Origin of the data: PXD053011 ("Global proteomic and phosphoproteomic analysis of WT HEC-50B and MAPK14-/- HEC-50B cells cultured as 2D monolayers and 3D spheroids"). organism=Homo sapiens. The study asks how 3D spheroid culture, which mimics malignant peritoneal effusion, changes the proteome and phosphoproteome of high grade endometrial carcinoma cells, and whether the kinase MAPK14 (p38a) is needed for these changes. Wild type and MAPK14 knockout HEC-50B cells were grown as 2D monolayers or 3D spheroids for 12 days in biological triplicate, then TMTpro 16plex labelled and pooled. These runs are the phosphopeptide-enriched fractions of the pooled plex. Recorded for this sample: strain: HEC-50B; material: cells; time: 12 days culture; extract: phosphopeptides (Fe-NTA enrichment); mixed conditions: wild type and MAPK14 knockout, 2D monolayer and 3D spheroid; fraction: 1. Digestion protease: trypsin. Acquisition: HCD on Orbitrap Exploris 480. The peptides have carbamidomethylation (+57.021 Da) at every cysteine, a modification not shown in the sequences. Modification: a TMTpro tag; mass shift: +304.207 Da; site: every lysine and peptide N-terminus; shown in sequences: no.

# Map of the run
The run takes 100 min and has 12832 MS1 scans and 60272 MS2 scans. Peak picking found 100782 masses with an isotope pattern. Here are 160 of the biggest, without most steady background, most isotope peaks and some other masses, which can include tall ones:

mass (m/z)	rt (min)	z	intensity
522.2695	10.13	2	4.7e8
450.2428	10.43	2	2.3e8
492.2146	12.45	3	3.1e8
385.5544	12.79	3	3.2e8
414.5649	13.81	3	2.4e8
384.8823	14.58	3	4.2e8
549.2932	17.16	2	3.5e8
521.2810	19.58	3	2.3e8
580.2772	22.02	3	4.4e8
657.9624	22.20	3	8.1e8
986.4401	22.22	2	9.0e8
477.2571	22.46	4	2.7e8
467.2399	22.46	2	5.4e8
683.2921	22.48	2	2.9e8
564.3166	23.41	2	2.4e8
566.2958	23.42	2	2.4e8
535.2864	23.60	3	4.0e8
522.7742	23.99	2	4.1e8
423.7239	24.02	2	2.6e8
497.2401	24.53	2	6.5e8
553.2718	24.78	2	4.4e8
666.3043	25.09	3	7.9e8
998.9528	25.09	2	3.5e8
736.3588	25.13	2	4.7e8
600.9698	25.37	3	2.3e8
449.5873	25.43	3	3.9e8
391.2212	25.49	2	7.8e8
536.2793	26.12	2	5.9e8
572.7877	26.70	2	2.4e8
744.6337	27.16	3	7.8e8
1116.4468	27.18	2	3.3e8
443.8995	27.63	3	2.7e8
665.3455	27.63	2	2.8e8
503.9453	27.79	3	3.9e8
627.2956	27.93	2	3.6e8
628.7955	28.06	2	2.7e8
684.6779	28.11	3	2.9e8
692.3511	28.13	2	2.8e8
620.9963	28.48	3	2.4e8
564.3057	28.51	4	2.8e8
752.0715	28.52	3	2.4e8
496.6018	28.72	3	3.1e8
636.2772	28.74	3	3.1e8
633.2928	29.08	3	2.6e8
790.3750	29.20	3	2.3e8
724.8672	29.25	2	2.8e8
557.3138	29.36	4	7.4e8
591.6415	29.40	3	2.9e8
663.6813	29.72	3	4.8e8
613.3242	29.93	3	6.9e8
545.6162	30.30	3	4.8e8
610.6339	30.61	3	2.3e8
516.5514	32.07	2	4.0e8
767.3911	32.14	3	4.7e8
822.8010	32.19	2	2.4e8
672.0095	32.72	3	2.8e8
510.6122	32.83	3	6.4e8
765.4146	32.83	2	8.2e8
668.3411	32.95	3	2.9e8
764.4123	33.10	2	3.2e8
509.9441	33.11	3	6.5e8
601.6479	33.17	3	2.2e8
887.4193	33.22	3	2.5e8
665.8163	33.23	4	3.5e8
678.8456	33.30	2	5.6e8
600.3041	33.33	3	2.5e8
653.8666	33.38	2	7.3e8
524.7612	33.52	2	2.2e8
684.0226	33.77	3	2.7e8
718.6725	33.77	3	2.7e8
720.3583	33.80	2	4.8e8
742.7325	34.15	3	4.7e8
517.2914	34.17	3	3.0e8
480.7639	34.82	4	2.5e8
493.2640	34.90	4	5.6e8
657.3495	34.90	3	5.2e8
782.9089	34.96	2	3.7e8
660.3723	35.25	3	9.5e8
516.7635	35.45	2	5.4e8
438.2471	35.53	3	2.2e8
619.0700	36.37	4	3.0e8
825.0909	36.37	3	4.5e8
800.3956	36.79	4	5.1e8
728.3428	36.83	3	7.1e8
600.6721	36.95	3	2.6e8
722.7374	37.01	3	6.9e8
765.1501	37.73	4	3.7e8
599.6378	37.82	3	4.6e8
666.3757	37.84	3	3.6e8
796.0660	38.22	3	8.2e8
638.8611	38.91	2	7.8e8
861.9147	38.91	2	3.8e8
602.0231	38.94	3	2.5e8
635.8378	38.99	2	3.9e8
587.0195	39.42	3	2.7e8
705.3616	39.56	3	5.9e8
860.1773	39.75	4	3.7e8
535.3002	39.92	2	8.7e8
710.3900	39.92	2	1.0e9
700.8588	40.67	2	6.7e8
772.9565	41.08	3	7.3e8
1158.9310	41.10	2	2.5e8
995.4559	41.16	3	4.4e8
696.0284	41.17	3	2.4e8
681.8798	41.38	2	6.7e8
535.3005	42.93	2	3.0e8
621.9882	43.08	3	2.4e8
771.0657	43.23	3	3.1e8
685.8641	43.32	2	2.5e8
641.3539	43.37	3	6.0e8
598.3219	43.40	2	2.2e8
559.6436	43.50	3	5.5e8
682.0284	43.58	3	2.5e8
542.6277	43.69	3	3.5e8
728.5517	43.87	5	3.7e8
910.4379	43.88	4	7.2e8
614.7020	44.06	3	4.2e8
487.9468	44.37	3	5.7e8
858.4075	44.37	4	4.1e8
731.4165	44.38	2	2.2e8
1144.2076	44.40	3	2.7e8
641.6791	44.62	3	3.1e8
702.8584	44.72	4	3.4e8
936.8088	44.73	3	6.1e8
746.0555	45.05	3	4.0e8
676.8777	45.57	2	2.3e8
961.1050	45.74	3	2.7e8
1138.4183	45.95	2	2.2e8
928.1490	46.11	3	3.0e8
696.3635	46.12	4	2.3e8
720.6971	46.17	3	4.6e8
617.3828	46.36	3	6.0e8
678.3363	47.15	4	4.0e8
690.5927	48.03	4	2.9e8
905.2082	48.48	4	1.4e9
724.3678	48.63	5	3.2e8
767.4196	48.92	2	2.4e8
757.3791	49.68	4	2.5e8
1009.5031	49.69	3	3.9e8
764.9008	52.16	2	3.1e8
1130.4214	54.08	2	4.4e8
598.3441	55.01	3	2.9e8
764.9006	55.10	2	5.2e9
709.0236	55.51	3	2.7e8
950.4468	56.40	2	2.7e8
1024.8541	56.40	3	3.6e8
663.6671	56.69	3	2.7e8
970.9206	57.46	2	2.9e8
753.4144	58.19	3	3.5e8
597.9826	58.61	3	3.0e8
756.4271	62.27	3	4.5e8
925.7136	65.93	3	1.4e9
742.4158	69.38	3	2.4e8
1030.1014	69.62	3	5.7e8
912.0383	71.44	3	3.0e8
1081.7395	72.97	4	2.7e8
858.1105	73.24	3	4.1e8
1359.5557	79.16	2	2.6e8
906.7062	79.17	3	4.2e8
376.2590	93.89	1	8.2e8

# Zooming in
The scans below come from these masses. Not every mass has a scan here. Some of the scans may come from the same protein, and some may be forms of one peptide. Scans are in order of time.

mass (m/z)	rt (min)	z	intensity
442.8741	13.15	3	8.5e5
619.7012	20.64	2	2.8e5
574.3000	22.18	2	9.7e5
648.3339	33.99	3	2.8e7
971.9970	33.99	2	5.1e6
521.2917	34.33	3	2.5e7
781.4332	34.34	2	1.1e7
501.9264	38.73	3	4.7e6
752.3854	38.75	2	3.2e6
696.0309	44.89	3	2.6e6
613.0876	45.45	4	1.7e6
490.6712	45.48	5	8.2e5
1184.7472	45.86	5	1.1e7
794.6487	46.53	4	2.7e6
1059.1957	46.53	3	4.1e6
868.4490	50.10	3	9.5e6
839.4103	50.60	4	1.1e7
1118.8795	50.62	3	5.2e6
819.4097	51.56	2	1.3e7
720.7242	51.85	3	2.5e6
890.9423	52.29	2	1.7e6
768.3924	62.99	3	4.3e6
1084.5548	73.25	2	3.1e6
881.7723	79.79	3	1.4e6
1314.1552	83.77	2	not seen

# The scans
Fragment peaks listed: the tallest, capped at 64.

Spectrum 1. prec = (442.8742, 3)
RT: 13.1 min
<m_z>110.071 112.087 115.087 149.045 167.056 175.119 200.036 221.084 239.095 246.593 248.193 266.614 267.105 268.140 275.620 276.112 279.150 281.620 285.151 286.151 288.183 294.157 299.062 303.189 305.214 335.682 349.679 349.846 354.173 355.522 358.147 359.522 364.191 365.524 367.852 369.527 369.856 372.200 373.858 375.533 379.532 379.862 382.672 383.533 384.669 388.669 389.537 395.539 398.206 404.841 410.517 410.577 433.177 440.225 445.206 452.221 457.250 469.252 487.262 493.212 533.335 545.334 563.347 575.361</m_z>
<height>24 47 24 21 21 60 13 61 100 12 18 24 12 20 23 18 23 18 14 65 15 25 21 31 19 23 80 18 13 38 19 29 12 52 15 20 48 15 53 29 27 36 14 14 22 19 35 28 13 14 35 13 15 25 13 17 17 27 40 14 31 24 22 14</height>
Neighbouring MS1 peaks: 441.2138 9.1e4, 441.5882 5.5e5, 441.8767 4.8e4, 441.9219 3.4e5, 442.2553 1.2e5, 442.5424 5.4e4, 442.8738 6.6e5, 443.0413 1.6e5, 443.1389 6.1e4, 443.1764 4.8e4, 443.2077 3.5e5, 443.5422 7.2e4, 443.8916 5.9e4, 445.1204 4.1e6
Candidate peptides: no reliable match

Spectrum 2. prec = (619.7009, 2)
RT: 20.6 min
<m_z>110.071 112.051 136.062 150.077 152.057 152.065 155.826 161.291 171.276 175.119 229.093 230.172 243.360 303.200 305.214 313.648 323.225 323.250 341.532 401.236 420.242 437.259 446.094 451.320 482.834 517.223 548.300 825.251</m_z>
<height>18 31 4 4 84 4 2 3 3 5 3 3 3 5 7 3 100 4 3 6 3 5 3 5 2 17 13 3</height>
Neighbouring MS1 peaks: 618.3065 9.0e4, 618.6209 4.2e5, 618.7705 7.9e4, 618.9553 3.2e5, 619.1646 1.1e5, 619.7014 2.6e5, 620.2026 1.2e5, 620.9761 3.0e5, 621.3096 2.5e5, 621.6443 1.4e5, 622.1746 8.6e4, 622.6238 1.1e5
Candidate peptides: no peptide assigned

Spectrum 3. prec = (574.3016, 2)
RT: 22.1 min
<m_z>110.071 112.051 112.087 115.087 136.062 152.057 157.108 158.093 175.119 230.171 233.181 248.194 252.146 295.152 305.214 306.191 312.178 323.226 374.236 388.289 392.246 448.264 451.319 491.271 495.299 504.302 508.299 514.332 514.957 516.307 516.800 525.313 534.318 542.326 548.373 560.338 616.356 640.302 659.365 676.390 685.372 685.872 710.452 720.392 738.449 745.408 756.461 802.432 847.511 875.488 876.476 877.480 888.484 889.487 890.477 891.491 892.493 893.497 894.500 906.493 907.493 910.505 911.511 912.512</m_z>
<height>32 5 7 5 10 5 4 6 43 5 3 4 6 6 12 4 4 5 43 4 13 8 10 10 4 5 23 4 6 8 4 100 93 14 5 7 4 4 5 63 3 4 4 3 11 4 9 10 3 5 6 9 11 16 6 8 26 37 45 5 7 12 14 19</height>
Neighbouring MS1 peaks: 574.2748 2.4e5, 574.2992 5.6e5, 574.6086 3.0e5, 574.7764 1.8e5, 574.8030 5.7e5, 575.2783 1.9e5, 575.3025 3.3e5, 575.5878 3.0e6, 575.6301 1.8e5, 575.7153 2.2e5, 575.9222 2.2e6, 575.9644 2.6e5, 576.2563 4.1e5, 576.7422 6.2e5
Candidate peptides:
- S(ph)PAPVHR, probability 98%
Peak assignments: p-H3PO4++ = 525.313, y6 = 676.390, y1 = 175.119, imm(H) = 110.071, y4 = 508.299, b3-H3PO4 = 542.326, intact tag = 305.214, b5-H3PO4 = 738.449, y4-NH3 = 491.271, imm(R-NH3) = 112.087, y2-NH3 = 295.152, y1-NH3 = 158.093, y6-NH3 = 659.365, y2 = 312.178, b3 = 640.302, y1-H2O = 157.108

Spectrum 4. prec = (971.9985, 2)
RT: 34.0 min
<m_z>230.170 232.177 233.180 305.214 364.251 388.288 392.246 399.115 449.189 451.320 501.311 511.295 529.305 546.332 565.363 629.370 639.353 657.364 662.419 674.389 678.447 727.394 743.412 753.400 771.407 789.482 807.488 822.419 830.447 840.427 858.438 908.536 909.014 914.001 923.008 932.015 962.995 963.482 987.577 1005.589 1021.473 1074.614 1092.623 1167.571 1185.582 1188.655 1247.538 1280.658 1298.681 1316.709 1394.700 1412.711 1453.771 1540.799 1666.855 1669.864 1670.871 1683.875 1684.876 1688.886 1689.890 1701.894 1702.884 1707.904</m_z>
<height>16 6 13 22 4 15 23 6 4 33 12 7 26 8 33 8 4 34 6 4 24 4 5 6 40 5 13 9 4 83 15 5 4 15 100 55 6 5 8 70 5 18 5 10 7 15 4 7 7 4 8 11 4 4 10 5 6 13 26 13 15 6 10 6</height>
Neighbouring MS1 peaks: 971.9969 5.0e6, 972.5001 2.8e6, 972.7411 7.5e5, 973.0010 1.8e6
Candidate peptides:
- SHQNS(ph)PTELNK, probability 99%
Peak assignments: p-H3PO4++ = 923.008, b5-H3PO4 = 840.427, y6 = 1005.589, b4 = 771.407, b3 = 657.364, y1 = 451.320, y2 = 565.363, b2 = 529.305, y3 = 678.447, b1 = 392.246, intact tag = 305.214, y7-H3PO4 = 1074.614, y8-H3PO4 = 1188.655, y4 = 807.488, a2 = 501.311, b8-H3PO4 = 1167.571, y6-H2O = 987.577, b10-H3PO4 = 1394.700, a3 = 629.370, b2-H2O = 511.295, b9-H3PO4 = 1280.658, p-H2O++ = 962.995, b4-H2O = 753.400, y5 = 908.536, a4 = 743.412, y4-H2O = 789.482, p-NH3++ = 963.482, a1 = 364.251, y10-H3PO4++ = 727.394, y10-H3PO4 = 1453.771, b8-H2O = 1247.538, y9-H3PO4 = 1316.709, b3-H2O = 639.353

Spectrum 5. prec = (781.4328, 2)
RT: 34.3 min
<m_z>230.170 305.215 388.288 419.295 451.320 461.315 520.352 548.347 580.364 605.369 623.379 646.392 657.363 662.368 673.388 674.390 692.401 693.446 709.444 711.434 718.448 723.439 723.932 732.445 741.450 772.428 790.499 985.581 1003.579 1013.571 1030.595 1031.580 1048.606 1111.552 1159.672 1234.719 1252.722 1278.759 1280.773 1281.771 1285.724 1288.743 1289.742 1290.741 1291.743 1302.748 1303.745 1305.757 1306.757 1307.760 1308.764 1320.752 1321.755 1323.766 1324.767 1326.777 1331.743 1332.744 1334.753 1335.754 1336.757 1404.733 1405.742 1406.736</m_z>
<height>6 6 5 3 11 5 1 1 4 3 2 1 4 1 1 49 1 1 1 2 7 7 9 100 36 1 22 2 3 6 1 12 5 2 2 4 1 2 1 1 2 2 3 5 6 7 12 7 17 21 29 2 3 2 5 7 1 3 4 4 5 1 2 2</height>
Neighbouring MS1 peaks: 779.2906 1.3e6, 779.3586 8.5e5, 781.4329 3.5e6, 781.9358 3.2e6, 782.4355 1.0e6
Candidate peptides:
- RSGS(ph)PLEK, probability 99%
Peak assignments: p-H3PO4++ = 732.445, b4-H3PO4 = 674.390, y4 = 790.499, y1 = 451.320, intact tag = 305.215, b7-H3PO4 = 1013.571, b1 = 461.315, y2 = 580.364, b3 = 605.369, y7-H3PO4 = 1003.579, b7 = 1111.552, p-H2O++ = 772.428, a2 = 520.352, b2 = 548.347, y3 = 693.446

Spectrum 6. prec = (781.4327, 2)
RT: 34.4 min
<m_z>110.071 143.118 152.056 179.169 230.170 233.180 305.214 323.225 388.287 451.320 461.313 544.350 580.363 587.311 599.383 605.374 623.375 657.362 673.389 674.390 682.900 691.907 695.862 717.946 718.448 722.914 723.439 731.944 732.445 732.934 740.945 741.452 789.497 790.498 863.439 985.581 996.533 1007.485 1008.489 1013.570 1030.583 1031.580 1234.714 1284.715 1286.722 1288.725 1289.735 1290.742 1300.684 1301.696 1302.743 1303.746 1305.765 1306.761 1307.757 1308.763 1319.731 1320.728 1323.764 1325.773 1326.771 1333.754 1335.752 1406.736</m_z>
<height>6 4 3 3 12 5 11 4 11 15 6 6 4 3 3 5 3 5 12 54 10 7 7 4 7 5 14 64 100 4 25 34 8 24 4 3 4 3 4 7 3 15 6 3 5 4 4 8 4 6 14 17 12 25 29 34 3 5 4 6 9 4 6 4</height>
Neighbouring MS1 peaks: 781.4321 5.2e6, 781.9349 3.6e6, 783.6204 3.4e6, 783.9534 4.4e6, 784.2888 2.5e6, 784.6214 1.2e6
The same precursor as scan 5 and at about the same time. Recurring here: scan 5's b1, b3, y1, y2 and y4.
Candidate peptides:
- RSGS(ph)PLEK, probability 95%
Peak assignments: p-H3PO4++ = 732.445, b4-H3PO4 = 674.390, y4 = 790.498, y1 = 451.320, intact tag = 305.214, b7-H3PO4 = 1013.570, b1 = 461.313, b3 = 605.374, y2 = 580.363

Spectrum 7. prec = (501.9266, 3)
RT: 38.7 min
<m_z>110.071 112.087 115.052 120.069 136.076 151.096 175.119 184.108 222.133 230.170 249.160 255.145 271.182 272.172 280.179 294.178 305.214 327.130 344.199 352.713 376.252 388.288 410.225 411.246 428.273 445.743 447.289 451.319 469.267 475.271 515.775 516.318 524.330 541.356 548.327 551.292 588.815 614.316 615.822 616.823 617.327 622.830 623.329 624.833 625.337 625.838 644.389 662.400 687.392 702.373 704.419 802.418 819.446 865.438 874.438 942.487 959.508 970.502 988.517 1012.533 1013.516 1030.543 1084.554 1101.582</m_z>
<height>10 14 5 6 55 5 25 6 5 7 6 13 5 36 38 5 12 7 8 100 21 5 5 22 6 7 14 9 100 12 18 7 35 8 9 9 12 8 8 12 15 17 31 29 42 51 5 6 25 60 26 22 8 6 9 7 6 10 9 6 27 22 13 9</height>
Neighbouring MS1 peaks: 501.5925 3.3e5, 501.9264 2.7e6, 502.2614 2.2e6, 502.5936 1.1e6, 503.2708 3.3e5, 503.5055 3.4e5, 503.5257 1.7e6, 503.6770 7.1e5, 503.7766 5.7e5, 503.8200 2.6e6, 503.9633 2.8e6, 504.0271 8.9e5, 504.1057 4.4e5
Candidate peptides:
- AAS(ph)ADYLRPR, probability 99%
Peak assignments: y5++ = 352.713, p-H3PO4+++ = 469.267, b5-H3PO4 = 702.373, imm(Y) = 136.076, y2 = 272.172, y4-NH3 = 524.330, y5 = 704.419, y5-NH3 = 687.392, y1 = 175.119, y6-NH3 = 802.418, y9-H3PO4 = 1030.543, y3-NH3 = 411.246, b1 = 376.252, y9-H3PO4++ = 515.775, imm(R-NH3) = 112.087, b2 = 447.289, y2-NH3 = 255.145, intact tag = 305.214, y6 = 819.446, y5-NH3++ = 344.199, y4 = 541.356, y7++ = 445.743, y8-H3PO4 = 959.508, y3 = 428.273, b6-H3PO4 = 865.438, y4++ = 271.182, y6++ = 410.225

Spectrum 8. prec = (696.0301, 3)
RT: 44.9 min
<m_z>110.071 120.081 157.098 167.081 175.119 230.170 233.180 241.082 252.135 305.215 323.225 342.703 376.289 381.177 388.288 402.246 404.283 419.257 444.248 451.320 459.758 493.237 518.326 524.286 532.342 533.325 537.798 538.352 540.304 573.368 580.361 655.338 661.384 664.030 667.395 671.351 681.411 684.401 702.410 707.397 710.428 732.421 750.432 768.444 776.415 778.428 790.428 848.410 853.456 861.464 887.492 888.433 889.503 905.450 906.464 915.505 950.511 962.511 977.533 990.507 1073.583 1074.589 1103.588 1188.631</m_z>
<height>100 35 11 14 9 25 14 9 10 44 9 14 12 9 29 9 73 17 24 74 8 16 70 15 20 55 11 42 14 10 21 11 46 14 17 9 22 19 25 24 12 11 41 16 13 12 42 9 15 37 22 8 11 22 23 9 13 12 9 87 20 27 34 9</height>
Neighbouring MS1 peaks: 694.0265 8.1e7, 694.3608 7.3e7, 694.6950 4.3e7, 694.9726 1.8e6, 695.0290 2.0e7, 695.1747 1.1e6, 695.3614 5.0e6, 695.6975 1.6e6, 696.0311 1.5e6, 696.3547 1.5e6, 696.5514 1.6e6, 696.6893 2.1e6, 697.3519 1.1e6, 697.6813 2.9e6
Candidate peptides:
- VNPSVNPSIS(ph)PAHGVAR, probability 99%
Peak assignments: imm(H) = 110.071, b1 = 404.283, b2 = 518.326, intact tag = 305.215, b4 = 702.410, y7 = 707.397, y11-H3PO4 = 1073.583, b4-H2O = 684.401, y8-H3PO4 = 776.415, a1 = 376.289, y9-H3PO4 = 889.503, y1 = 175.119, y4 = 402.246

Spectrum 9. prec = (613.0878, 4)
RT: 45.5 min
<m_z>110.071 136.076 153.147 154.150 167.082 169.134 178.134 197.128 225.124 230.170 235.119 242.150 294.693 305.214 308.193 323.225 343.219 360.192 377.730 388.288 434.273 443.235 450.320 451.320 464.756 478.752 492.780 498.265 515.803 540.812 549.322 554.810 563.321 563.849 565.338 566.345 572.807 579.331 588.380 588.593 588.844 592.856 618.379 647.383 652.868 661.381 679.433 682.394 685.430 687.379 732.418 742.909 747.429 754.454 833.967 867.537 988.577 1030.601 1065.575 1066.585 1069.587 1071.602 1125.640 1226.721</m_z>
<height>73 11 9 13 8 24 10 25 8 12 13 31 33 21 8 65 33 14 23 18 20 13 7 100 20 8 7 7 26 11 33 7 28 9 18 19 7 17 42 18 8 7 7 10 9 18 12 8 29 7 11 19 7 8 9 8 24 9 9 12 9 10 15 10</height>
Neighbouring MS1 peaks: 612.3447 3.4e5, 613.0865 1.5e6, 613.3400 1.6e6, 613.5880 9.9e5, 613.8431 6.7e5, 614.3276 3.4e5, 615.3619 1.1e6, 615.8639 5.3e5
Candidate peptides:
- IQLSQNHPVYIS(ph)PHK, probability 99%
Peak assignments: y1 = 451.320, imm(H) = 110.071, y2 = 588.380, y2++ = 294.693, y3++ = 343.219, int. QL = 242.150, y3 = 685.430, b7++ = 563.321, y6-H3PO4++ = 515.803, int. PV = 197.128, int. PV-CO = 169.134, b6 = 988.577, y4-H3PO4++ = 377.730, intact tag = 305.214, y5-H3PO4++ = 434.273, b10++ = 742.909, p-H3PO4++++ = 588.593, b9++ = 661.381, y7-H3PO4++ = 565.338, b7 = 1125.640, int. PVY = 360.192, int. HP = 235.119, imm(Y) = 136.076, y8-H3PO4 = 1226.721, b12-H3PO4++ = 833.967, y6-H3PO4 = 1030.601, b9-NH3++ = 652.868, p-H3PO4++++ iso1 = 588.844, y5-H3PO4 = 867.537, y9-H3PO4++ = 682.394, y4-H3PO4 = 754.454, b7-NH3++ = 554.810

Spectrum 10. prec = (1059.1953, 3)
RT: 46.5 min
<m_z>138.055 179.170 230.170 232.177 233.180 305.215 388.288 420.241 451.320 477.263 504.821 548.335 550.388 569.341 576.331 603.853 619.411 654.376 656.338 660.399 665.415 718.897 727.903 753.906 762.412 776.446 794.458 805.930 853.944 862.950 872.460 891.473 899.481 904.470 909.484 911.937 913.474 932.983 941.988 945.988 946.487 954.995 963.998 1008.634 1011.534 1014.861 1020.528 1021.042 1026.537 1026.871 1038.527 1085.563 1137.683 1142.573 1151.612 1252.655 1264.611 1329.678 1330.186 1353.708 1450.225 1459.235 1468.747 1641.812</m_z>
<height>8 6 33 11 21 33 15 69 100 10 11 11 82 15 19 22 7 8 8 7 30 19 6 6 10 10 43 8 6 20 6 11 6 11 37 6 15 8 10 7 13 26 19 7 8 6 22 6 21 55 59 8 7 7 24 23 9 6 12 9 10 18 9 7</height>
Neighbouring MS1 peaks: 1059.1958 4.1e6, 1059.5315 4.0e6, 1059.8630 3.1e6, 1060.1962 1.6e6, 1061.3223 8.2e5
Candidate peptides:
- DGVKES(ph)TESSNTTIEDEDVK, probability 95%
Peak assignments: y1 = 451.320, y2 = 550.388, b1 = 420.241, y6 = 1038.527, p-H3PO4+++ iso1 = 1026.871, y4 = 794.458, y5 = 909.484, intact tag = 305.215, y3 = 665.415, y7 = 1151.612, y8 = 1252.655, b6-H3PO4++ = 603.853, p-H3PO4+++ = 1026.537, b11-H3PO4++ = 862.950, b3 = 576.331, b8-H3PO4++ = 718.897, b13-H3PO4++ = 963.998, b12-H3PO4++ = 913.474, b5++ = 569.341, y19-H3PO4++ iso1 = 1330.186, a3 = 548.335, b4++ = 504.821, y5-H2O = 891.473, y4-H2O = 776.446, b9-H3PO4++ = 762.412, b2 = 477.263, b18-H3PO4++ = 1264.611, y9 = 1353.708, b7-H3PO4++ = 654.376, b10-H3PO4++ = 805.930, b5 = 1137.683, b16-H3PO4++ = 1142.573, b4 = 1008.634, y12 = 1641.812, y19-H3PO4++ = 1329.678, b11++ = 911.937

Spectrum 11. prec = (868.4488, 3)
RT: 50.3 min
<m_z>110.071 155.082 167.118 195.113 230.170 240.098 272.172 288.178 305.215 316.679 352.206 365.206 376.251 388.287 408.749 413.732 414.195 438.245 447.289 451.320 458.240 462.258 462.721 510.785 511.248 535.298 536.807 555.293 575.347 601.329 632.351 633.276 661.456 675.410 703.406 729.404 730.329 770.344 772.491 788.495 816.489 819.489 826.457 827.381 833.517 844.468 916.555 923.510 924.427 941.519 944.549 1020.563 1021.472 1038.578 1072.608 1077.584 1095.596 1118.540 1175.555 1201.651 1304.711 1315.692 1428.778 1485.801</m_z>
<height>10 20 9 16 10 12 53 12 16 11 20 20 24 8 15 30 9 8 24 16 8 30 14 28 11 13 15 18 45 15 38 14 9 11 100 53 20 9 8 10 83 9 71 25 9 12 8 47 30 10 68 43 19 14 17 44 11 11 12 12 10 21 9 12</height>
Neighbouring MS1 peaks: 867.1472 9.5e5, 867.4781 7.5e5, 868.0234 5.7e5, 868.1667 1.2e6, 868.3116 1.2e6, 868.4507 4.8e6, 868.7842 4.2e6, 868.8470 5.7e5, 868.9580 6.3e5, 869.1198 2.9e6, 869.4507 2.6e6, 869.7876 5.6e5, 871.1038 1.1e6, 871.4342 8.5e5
Candidate peptides:
- AAQQLQQEGGLGPPPPPPPS(ph)PR, probability 99%
Peak assignments: b4 = 703.406, b5 = 816.489, y8-H3PO4 = 826.457, b6 = 944.549, y7-H3PO4 = 729.404, y2 = 272.172, y9-H3PO4 = 923.510, b3 = 575.347, y11-H3PO4 = 1077.584, y10-H3PO4 = 1020.563, y6-H3PO4 = 632.351, y8 = 924.427, y9-H3PO4++ = 462.258, y8-H3PO4++ = 413.732, y10-H3PO4++ = 510.785, y7 = 827.381, b1 = 376.251, b2 = 447.289, b10 = 1315.692, int. GP = 155.082, y6 = 730.329, y7-H3PO4++ = 365.206, b7 = 1072.608, intact tag = 305.215, int. PP = 195.113, y8++ = 462.721, y5 = 633.276, y5-H3PO4 = 535.298, y11 = 1175.555, b8 = 1201.651, b12 = 1485.801, y9++ = 511.248, y6-H3PO4++ = 316.679, a4 = 675.410, y10 = 1118.540, y14-H3PO4 = 1304.711, a5 = 788.495, b11 = 1428.778, int. PP-CO = 167.118, y7++ = 414.195, y4-H3PO4 = 438.245, a6 = 916.555

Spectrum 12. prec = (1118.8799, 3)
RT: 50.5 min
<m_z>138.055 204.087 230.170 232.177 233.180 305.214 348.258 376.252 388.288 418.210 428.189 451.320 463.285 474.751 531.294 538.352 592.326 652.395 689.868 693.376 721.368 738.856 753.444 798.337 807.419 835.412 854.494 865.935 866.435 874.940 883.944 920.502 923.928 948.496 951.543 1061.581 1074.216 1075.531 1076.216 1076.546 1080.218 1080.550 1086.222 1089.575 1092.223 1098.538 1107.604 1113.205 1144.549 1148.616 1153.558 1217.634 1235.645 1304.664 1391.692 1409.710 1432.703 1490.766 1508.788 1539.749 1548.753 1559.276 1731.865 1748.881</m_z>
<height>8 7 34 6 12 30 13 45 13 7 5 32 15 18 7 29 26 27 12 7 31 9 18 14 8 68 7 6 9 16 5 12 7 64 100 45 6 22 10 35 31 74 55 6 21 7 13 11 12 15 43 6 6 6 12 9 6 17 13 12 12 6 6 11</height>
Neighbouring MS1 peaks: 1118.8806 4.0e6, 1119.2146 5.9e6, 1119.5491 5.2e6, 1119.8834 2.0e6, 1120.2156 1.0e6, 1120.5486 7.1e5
Candidate peptides:
- ASEENLLSSSSVPSADRDSS(ph)PTTNSK, probability 95%
- ASEENLLSSSSVPSADRDS(ph)SPTTNSK, probability 5%
Peak assignments for the first candidate: y6 = 951.543, b5 = 835.412, b6 = 948.496, p-H3PO4+++ = 1086.222, b1 = 376.252, b7 = 1061.581, b20-H3PO4++ = 1153.558, y1 = 451.320, b4 = 721.368, intact tag = 305.214, y2 = 538.352, y3 = 652.395, b3 = 592.326, b18++ = 1075.531, y4 = 753.444, b12-H2O = 1490.766, y14-H3PO4++ = 874.940, b8 = 1148.616, b2 = 463.285, y8-H3PO4 = 1107.604, a1 = 348.258, b12 = 1508.788, a6 = 920.502, b11-H2O = 1391.692, y10-H3PO4++ = 689.868, y14-H3PO4 = 1748.881, p-NH3+++ = 1113.205, b11 = 1409.710, y10++ = 738.856, a5 = 807.419, y14++ = 923.928, y5 = 854.494, y19-H3PO4++ = 1098.538, a4 = 693.376, b10-H2O = 1304.664, b9 = 1235.645, b9-H2O = 1217.634

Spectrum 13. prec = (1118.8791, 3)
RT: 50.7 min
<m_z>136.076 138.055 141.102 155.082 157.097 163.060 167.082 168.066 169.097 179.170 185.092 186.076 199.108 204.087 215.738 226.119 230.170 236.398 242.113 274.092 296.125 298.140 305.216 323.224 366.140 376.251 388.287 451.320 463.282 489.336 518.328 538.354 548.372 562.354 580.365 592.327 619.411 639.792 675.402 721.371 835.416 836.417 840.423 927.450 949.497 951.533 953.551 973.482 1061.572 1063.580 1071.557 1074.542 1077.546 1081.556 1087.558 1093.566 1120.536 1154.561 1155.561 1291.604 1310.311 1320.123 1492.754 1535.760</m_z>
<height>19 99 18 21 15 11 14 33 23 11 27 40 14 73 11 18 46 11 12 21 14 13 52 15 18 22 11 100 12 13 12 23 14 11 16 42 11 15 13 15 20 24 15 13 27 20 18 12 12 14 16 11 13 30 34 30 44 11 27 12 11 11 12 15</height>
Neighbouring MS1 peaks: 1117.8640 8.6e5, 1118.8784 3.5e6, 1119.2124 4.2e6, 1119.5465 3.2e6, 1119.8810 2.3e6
Candidate peptides:
- ASEENLLSSSSVPSADRDSS(ph)PTTNSK, probability 30%
- ASEENLLSS(ph)SSVPSADRDSSPTTNSK, probability 10%
- ASEENLLS(ph)SSSVPSADRDSSPTTNSK, probability 10%
- ASEENLLSSS(ph)SVPSADRDSSPTTNSK, probability 10%
- something unlisted, probability 40%
Peak assignments for the first candidate: y1 = 451.320, intact tag = 305.216, b3 = 592.327, y2 = 538.354, b1 = 376.251, b5 = 835.416, y6 = 951.533, b4 = 721.371, y15++ = 973.482, b7 = 1061.572, b2 = 463.282

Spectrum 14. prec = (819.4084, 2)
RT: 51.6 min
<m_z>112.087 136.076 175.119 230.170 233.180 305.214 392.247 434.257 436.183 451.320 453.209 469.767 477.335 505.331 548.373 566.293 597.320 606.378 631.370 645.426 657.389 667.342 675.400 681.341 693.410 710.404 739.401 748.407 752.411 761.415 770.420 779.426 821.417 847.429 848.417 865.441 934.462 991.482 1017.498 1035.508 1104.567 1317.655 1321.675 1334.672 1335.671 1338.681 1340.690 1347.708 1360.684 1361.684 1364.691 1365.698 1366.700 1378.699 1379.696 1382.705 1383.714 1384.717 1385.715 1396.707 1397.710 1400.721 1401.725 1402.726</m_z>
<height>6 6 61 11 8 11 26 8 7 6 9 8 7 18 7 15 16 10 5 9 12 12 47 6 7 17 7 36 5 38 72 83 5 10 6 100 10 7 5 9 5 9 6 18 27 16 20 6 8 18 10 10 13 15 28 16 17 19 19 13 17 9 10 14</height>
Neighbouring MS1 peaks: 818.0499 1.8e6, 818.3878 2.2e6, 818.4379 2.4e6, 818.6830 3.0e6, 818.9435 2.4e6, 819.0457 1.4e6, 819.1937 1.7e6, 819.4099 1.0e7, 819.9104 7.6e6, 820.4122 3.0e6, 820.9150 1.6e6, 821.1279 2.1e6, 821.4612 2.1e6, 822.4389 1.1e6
Candidate peptides:
- SITS(ph)PTTLYDR, probability 99%
Peak assignments: y7 = 865.441, p-H3PO4++ = 770.420, y1 = 175.119, b4-H3PO4 = 675.400, b1 = 392.247, b2 = 505.331, y4 = 566.293, y5 = 667.342, intact tag = 305.214, b3 = 606.378, y7-H2O = 847.429, y8-H3PO4 = 934.462, y3 = 453.209, y9-H3PO4 = 1035.508, y3-NH3 = 436.183, a2 = 477.335, imm(Y) = 136.076, imm(R-NH3) = 112.087, y7-NH3 = 848.417

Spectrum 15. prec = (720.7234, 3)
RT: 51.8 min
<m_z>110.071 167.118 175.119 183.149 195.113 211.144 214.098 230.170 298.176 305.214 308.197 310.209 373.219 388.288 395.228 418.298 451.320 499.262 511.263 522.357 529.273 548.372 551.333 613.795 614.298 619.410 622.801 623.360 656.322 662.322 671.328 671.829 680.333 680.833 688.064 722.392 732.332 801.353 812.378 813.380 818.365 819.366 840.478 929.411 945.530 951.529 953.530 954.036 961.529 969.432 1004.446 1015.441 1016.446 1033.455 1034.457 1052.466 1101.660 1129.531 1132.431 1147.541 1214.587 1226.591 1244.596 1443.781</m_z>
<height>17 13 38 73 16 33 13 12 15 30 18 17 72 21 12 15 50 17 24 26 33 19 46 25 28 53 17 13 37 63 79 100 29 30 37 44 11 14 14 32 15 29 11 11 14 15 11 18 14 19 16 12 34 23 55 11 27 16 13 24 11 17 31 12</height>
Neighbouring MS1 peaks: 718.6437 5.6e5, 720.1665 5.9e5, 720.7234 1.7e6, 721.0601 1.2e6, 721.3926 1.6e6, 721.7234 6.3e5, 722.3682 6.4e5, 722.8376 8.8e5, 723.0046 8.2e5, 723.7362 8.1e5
Candidate peptides:
- RGILLEDGSES(ph)PAK, probability 90%
Peak assignments: y3 = 619.410, y1 = 451.320, b7++ = 551.333, b11-H3PO4++ = 722.392, p-H3PO4+++ = 688.064, intact tag = 305.214, b7 = 1101.660, y2 = 522.357, y3++ = 310.209, y7-H3PO4 = 961.529, b9++ = 623.360, b11-H3PO4 = 1443.781

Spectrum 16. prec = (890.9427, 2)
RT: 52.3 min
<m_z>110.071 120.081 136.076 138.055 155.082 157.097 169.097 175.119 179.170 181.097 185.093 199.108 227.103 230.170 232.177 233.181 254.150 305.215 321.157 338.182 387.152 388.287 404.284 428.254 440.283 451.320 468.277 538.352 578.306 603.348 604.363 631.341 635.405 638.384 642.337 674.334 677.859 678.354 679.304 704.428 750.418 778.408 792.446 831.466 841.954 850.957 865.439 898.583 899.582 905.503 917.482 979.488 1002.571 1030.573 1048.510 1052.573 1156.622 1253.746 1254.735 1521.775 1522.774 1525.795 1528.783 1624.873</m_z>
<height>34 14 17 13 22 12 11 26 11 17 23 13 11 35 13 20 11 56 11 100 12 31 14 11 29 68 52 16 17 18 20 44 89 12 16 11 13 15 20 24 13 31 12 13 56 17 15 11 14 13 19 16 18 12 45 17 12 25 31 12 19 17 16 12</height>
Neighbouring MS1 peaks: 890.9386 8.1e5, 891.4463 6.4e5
Candidate peptides:
- YYFSNS(ph)PSK, probability 99%
Peak assignments: y3 = 635.405, y1 = 451.320, p-H3PO4++ = 841.954, intact tag = 305.215, b1 = 468.277, b6-H3PO4 = 1048.510, b2 = 631.341, b3 = 778.408, a1 = 440.283, y4-H3PO4 = 704.428, a2 = 603.348, y7-H3PO4 = 1052.573, imm(Y) = 136.076, y2 = 538.352, b5 = 979.488, b4 = 865.439, imm(F) = 120.081, a3 = 750.418, y6-H3PO4 = 905.503

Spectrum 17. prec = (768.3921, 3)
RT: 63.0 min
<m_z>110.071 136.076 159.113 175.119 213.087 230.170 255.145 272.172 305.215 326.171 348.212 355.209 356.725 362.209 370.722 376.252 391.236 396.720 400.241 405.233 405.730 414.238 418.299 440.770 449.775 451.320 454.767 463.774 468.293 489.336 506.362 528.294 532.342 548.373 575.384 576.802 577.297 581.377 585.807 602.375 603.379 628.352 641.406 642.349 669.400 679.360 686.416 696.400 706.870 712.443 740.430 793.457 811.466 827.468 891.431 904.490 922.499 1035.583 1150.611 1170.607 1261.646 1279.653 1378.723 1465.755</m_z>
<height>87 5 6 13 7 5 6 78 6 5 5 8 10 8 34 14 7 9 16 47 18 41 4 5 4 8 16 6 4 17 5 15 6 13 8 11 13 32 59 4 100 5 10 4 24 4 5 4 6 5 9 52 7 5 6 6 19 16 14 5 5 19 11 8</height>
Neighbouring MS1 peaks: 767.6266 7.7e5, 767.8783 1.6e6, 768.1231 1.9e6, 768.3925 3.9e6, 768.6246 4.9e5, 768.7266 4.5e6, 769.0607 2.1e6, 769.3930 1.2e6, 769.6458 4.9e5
Candidate peptides:
- ALNHSVEDIEPDLLT(ph)PR, probability 99%
Peak assignments: b3 = 603.379, imm(H) = 110.071, y2 = 272.172, b8++ = 585.807, y7-H3PO4 = 793.457, b5-H2O++ = 405.233, b5++ = 414.238, b4++ = 370.722, y5-H3PO4 = 581.377, y11-H3PO4 = 1279.653, y8-H3PO4 = 922.499, b5-NH3++ = 405.730, b2 = 489.336, y9-H3PO4 = 1035.583, b6-H2O++ = 454.767, b7++ = 528.294, y10-H3PO4 = 1150.611, b1 = 376.252, b8-NH3++ = 577.297, y1 = 175.119, y12-H3PO4 = 1378.723, b8-H2O++ = 576.802, b4 = 740.430, b4-NH3++ = 362.209, y13-H3PO4 = 1465.755, y3-H3PO4 = 355.209, a3 = 575.384, int. PD = 213.087, b10++ = 706.870, intact tag = 305.215, b6++ = 463.774, y2-NH3 = 255.145, y7 = 891.431, b8 = 1170.607, a4 = 712.443, int. PDL = 326.171, b5 = 827.468, y4-H3PO4 = 468.293, y6-H3PO4 = 696.400, y5 = 679.360, b9++ = 642.349

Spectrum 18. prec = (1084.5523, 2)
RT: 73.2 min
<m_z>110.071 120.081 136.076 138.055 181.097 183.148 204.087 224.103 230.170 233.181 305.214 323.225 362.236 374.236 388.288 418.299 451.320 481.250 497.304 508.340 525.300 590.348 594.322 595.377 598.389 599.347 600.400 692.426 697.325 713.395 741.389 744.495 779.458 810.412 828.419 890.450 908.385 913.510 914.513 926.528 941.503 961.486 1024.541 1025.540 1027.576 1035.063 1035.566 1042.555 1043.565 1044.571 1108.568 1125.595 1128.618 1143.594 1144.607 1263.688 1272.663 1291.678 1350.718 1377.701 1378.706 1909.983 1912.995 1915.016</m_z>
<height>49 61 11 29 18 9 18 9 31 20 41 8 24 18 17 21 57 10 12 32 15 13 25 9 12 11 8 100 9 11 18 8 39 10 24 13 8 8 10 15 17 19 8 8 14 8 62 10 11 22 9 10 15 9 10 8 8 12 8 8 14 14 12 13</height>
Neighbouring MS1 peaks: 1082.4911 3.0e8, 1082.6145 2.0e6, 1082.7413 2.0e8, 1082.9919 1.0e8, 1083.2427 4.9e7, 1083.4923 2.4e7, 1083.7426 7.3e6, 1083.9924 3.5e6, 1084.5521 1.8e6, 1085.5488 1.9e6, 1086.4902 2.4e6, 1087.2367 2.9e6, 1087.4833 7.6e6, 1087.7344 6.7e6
Candidate peptides:
- GYS(ph)FSLTTFSPSGK with an M+1 precursor, probability 98%
Peak assignments: y4 = 692.426, p-H3PO4++ iso1 = 1035.566, imm(F) = 120.081, y1 = 451.320, intact tag = 305.214, y5 = 779.458, y2 = 508.340, b3-H3PO4 = 594.322, b5-H3PO4 = 828.419, b1 = 362.236, b4-H3PO4 = 741.389, b6-H3PO4 = 941.503, y6 = 926.528, b2 = 525.300, y8 = 1128.618, y7 = 1027.576, b10-H3PO4 iso1 = 1378.706, a2 = 497.304, b7-H3PO4 iso1 = 1043.565, imm(Y) = 136.076, b7-H3PO4 = 1042.555, b8-H3PO4 iso1 = 1144.607, y3 = 595.377, b8-H3PO4 = 1143.594, b5-H2O = 908.385, b10-H3PO4 = 1377.701, p-H3PO4++ = 1035.063

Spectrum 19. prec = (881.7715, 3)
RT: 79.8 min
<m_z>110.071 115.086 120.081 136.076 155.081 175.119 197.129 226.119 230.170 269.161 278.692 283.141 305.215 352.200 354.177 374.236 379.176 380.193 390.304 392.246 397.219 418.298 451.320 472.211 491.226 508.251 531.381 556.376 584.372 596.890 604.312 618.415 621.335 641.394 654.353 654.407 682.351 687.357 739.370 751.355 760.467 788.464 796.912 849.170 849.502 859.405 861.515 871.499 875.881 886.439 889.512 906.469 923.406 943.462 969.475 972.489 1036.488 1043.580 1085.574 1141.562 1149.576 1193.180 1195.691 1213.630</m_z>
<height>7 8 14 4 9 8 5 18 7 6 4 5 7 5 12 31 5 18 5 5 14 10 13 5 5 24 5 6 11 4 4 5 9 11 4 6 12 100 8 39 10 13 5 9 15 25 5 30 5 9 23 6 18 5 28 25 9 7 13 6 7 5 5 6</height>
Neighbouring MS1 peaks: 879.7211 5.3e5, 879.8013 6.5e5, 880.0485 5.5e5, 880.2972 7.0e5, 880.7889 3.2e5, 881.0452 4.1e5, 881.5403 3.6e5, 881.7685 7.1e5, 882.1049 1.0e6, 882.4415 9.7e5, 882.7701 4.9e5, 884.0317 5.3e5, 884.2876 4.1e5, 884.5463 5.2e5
Candidate peptides:
- S(ph)PIGFTPGPQQLLGDPFQGM(ox)R, probability 99%
Peak assignments: y6-CH4SO = 687.357, y6 = 751.355, b6-H2O = 969.475, y8-CH4SO = 859.405, y9-CH4SO = 972.489, int. PGPQQ = 508.251, b6-H3PO4 = 889.512, int. PGPQ = 380.193, y8 = 923.406, imm(F) = 120.081, b5-H3PO4 = 788.464, y10-CH4SO = 1085.574, b3 = 682.351, int. PQQ = 354.177, b3-H3PO4 = 584.372, b4-H3PO4 = 641.394, y9 = 1036.488, int. PGPQQL = 621.335, b5 = 886.439, b4 = 739.370, y1 = 175.119, b8-H3PO4 = 1043.580, intact tag = 305.215, y10 = 1149.576, y11-CH4SO = 1213.630, b8 = 1141.562, int. GPQ = 283.141, b1 = 472.211, y3 = 379.176, a3 = 654.353

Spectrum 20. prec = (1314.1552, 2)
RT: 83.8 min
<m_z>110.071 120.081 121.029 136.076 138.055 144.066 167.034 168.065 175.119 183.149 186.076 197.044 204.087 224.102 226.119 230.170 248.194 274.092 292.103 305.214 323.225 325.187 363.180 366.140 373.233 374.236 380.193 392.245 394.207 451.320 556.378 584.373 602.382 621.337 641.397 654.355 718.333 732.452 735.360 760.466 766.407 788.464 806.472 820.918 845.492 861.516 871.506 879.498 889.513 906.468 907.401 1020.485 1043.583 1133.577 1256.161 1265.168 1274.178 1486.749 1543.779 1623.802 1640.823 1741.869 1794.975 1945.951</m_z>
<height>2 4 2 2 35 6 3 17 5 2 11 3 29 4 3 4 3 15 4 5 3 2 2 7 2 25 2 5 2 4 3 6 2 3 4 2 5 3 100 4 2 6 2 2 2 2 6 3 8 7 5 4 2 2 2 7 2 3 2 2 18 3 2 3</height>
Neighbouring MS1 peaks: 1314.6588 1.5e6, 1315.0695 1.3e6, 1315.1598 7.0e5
Relative to scan 19, the neutral mass is about 16.00 Da lighter. Shared peaks include that scan's y1. Shifted by that mass: that scan's y3 to 363.180, y6 to 735.360, y8 to 907.401, y9 to 1020.485, y10 to 1133.577.
Candidate peptides:
- S(ph)PIGFTPGPQQLLGDPFQGMR, probability 98%
Peak assignments: y6 = 735.360, y15 = 1640.823, b6-H3PO4 = 889.513, p-H3PO4++ = 1265.168, b3-H3PO4 = 584.373, b5-H3PO4 = 788.464, intact tag = 305.214, y6-NH3 = 718.333, y8 = 907.401, y1 = 175.119, y9 = 1020.485, imm(F) = 120.081, b4-H3PO4 = 641.397, y16 = 1741.869, y18 = 1945.951, int. PQ = 226.119, y13 = 1486.749, int. PGPQQL = 621.337, y15++ = 820.918, y10 = 1133.577, y14 = 1543.779, y3 = 363.180, a3 = 654.355, y15-NH3 = 1623.802, b15-H3PO4 = 1794.975, b8-H3PO4 = 1043.583, int. PGPQ = 380.193

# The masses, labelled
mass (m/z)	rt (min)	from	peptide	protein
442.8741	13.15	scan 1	unknown	-
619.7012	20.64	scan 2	unknown	-
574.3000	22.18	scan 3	S(ph)PAPVHR	EIF4ENIF1
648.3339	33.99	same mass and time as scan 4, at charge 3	SHQNS(ph)PTELNK	RBL2
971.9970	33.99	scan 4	SHQNS(ph)PTELNK	RBL2
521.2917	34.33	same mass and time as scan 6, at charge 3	RSGS(ph)PLEK	EIF4ENIF1
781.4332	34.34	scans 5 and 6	RSGS(ph)PLEK	EIF4ENIF1
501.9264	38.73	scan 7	AAS(ph)ADYLRPR	EIF4ENIF1
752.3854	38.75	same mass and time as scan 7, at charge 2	AAS(ph)ADYLRPR	EIF4ENIF1
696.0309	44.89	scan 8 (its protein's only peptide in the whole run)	VNPSVNPSIS(ph)PAHGVAR	NCOA1 (rests on one peptide)
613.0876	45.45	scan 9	IQLSQNHPVYIS(ph)PHK	RBL2
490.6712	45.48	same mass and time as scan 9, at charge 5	IQLSQNHPVYIS(ph)PHK	RBL2
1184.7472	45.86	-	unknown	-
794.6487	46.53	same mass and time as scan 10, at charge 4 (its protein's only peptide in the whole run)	DGVKES(ph)TESSNTTIEDEDVK	CAMK2D (or a close relative) (rests on one peptide)
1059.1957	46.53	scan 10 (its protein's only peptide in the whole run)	DGVKES(ph)TESSNTTIEDEDVK	CAMK2D (or a close relative) (rests on one peptide)
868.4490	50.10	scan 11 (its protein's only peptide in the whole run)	AAQQLQQEGGLGPPPPPPPS(ph)PR	NKX2-4 (rests on one peptide)
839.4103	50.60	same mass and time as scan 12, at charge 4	ASEENLLSSSSVPSADRDSS(ph)PTTNSK (site uncertain)	EIF4ENIF1
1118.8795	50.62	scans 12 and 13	ASEENLLSSSSVPSADRDSS(ph)PTTNSK (site uncertain)	EIF4ENIF1
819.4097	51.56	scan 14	SITS(ph)PTTLYDR	RBL2
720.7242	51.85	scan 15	RGILLEDGSES(ph)PAK	RBL2
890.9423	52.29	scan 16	YYFSNS(ph)PSK	RBL2
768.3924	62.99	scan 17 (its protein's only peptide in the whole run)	ALNHSVEDIEPDLLT(ph)PR	ZC3H7A (rests on one peptide)
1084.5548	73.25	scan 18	GYS(ph)FSLTTFSPSGK with an M+1 precursor	PSMA2
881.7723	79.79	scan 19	S(ph)PIGFTPGPQQLLGDPFQGM(ox)R	EIF4ENIF1
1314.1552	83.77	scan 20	S(ph)PIGFTPGPQQLLGDPFQGMR	EIF4ENIF1

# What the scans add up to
- Scans 3, 5, 6, 7, 12, 19 and 20: 5 peptides of Eukaryotic translation initiation factor 4E transporter (EIF4ENIF1, Q9NRA8). These scans cover residues 135-142, 575-584, 587-607, 670-676 and 733-758 of its 985 residues. Scan 13 may belong here too.
- Scans 4, 9, 14, 15 and 16: 5 peptides of Retinoblastoma-like protein 2 (RBL2, Q08999). These scans cover residues 659-669, 948-958, 1048-1062, 1075-1083 and 1102-1115 of its 1139 residues.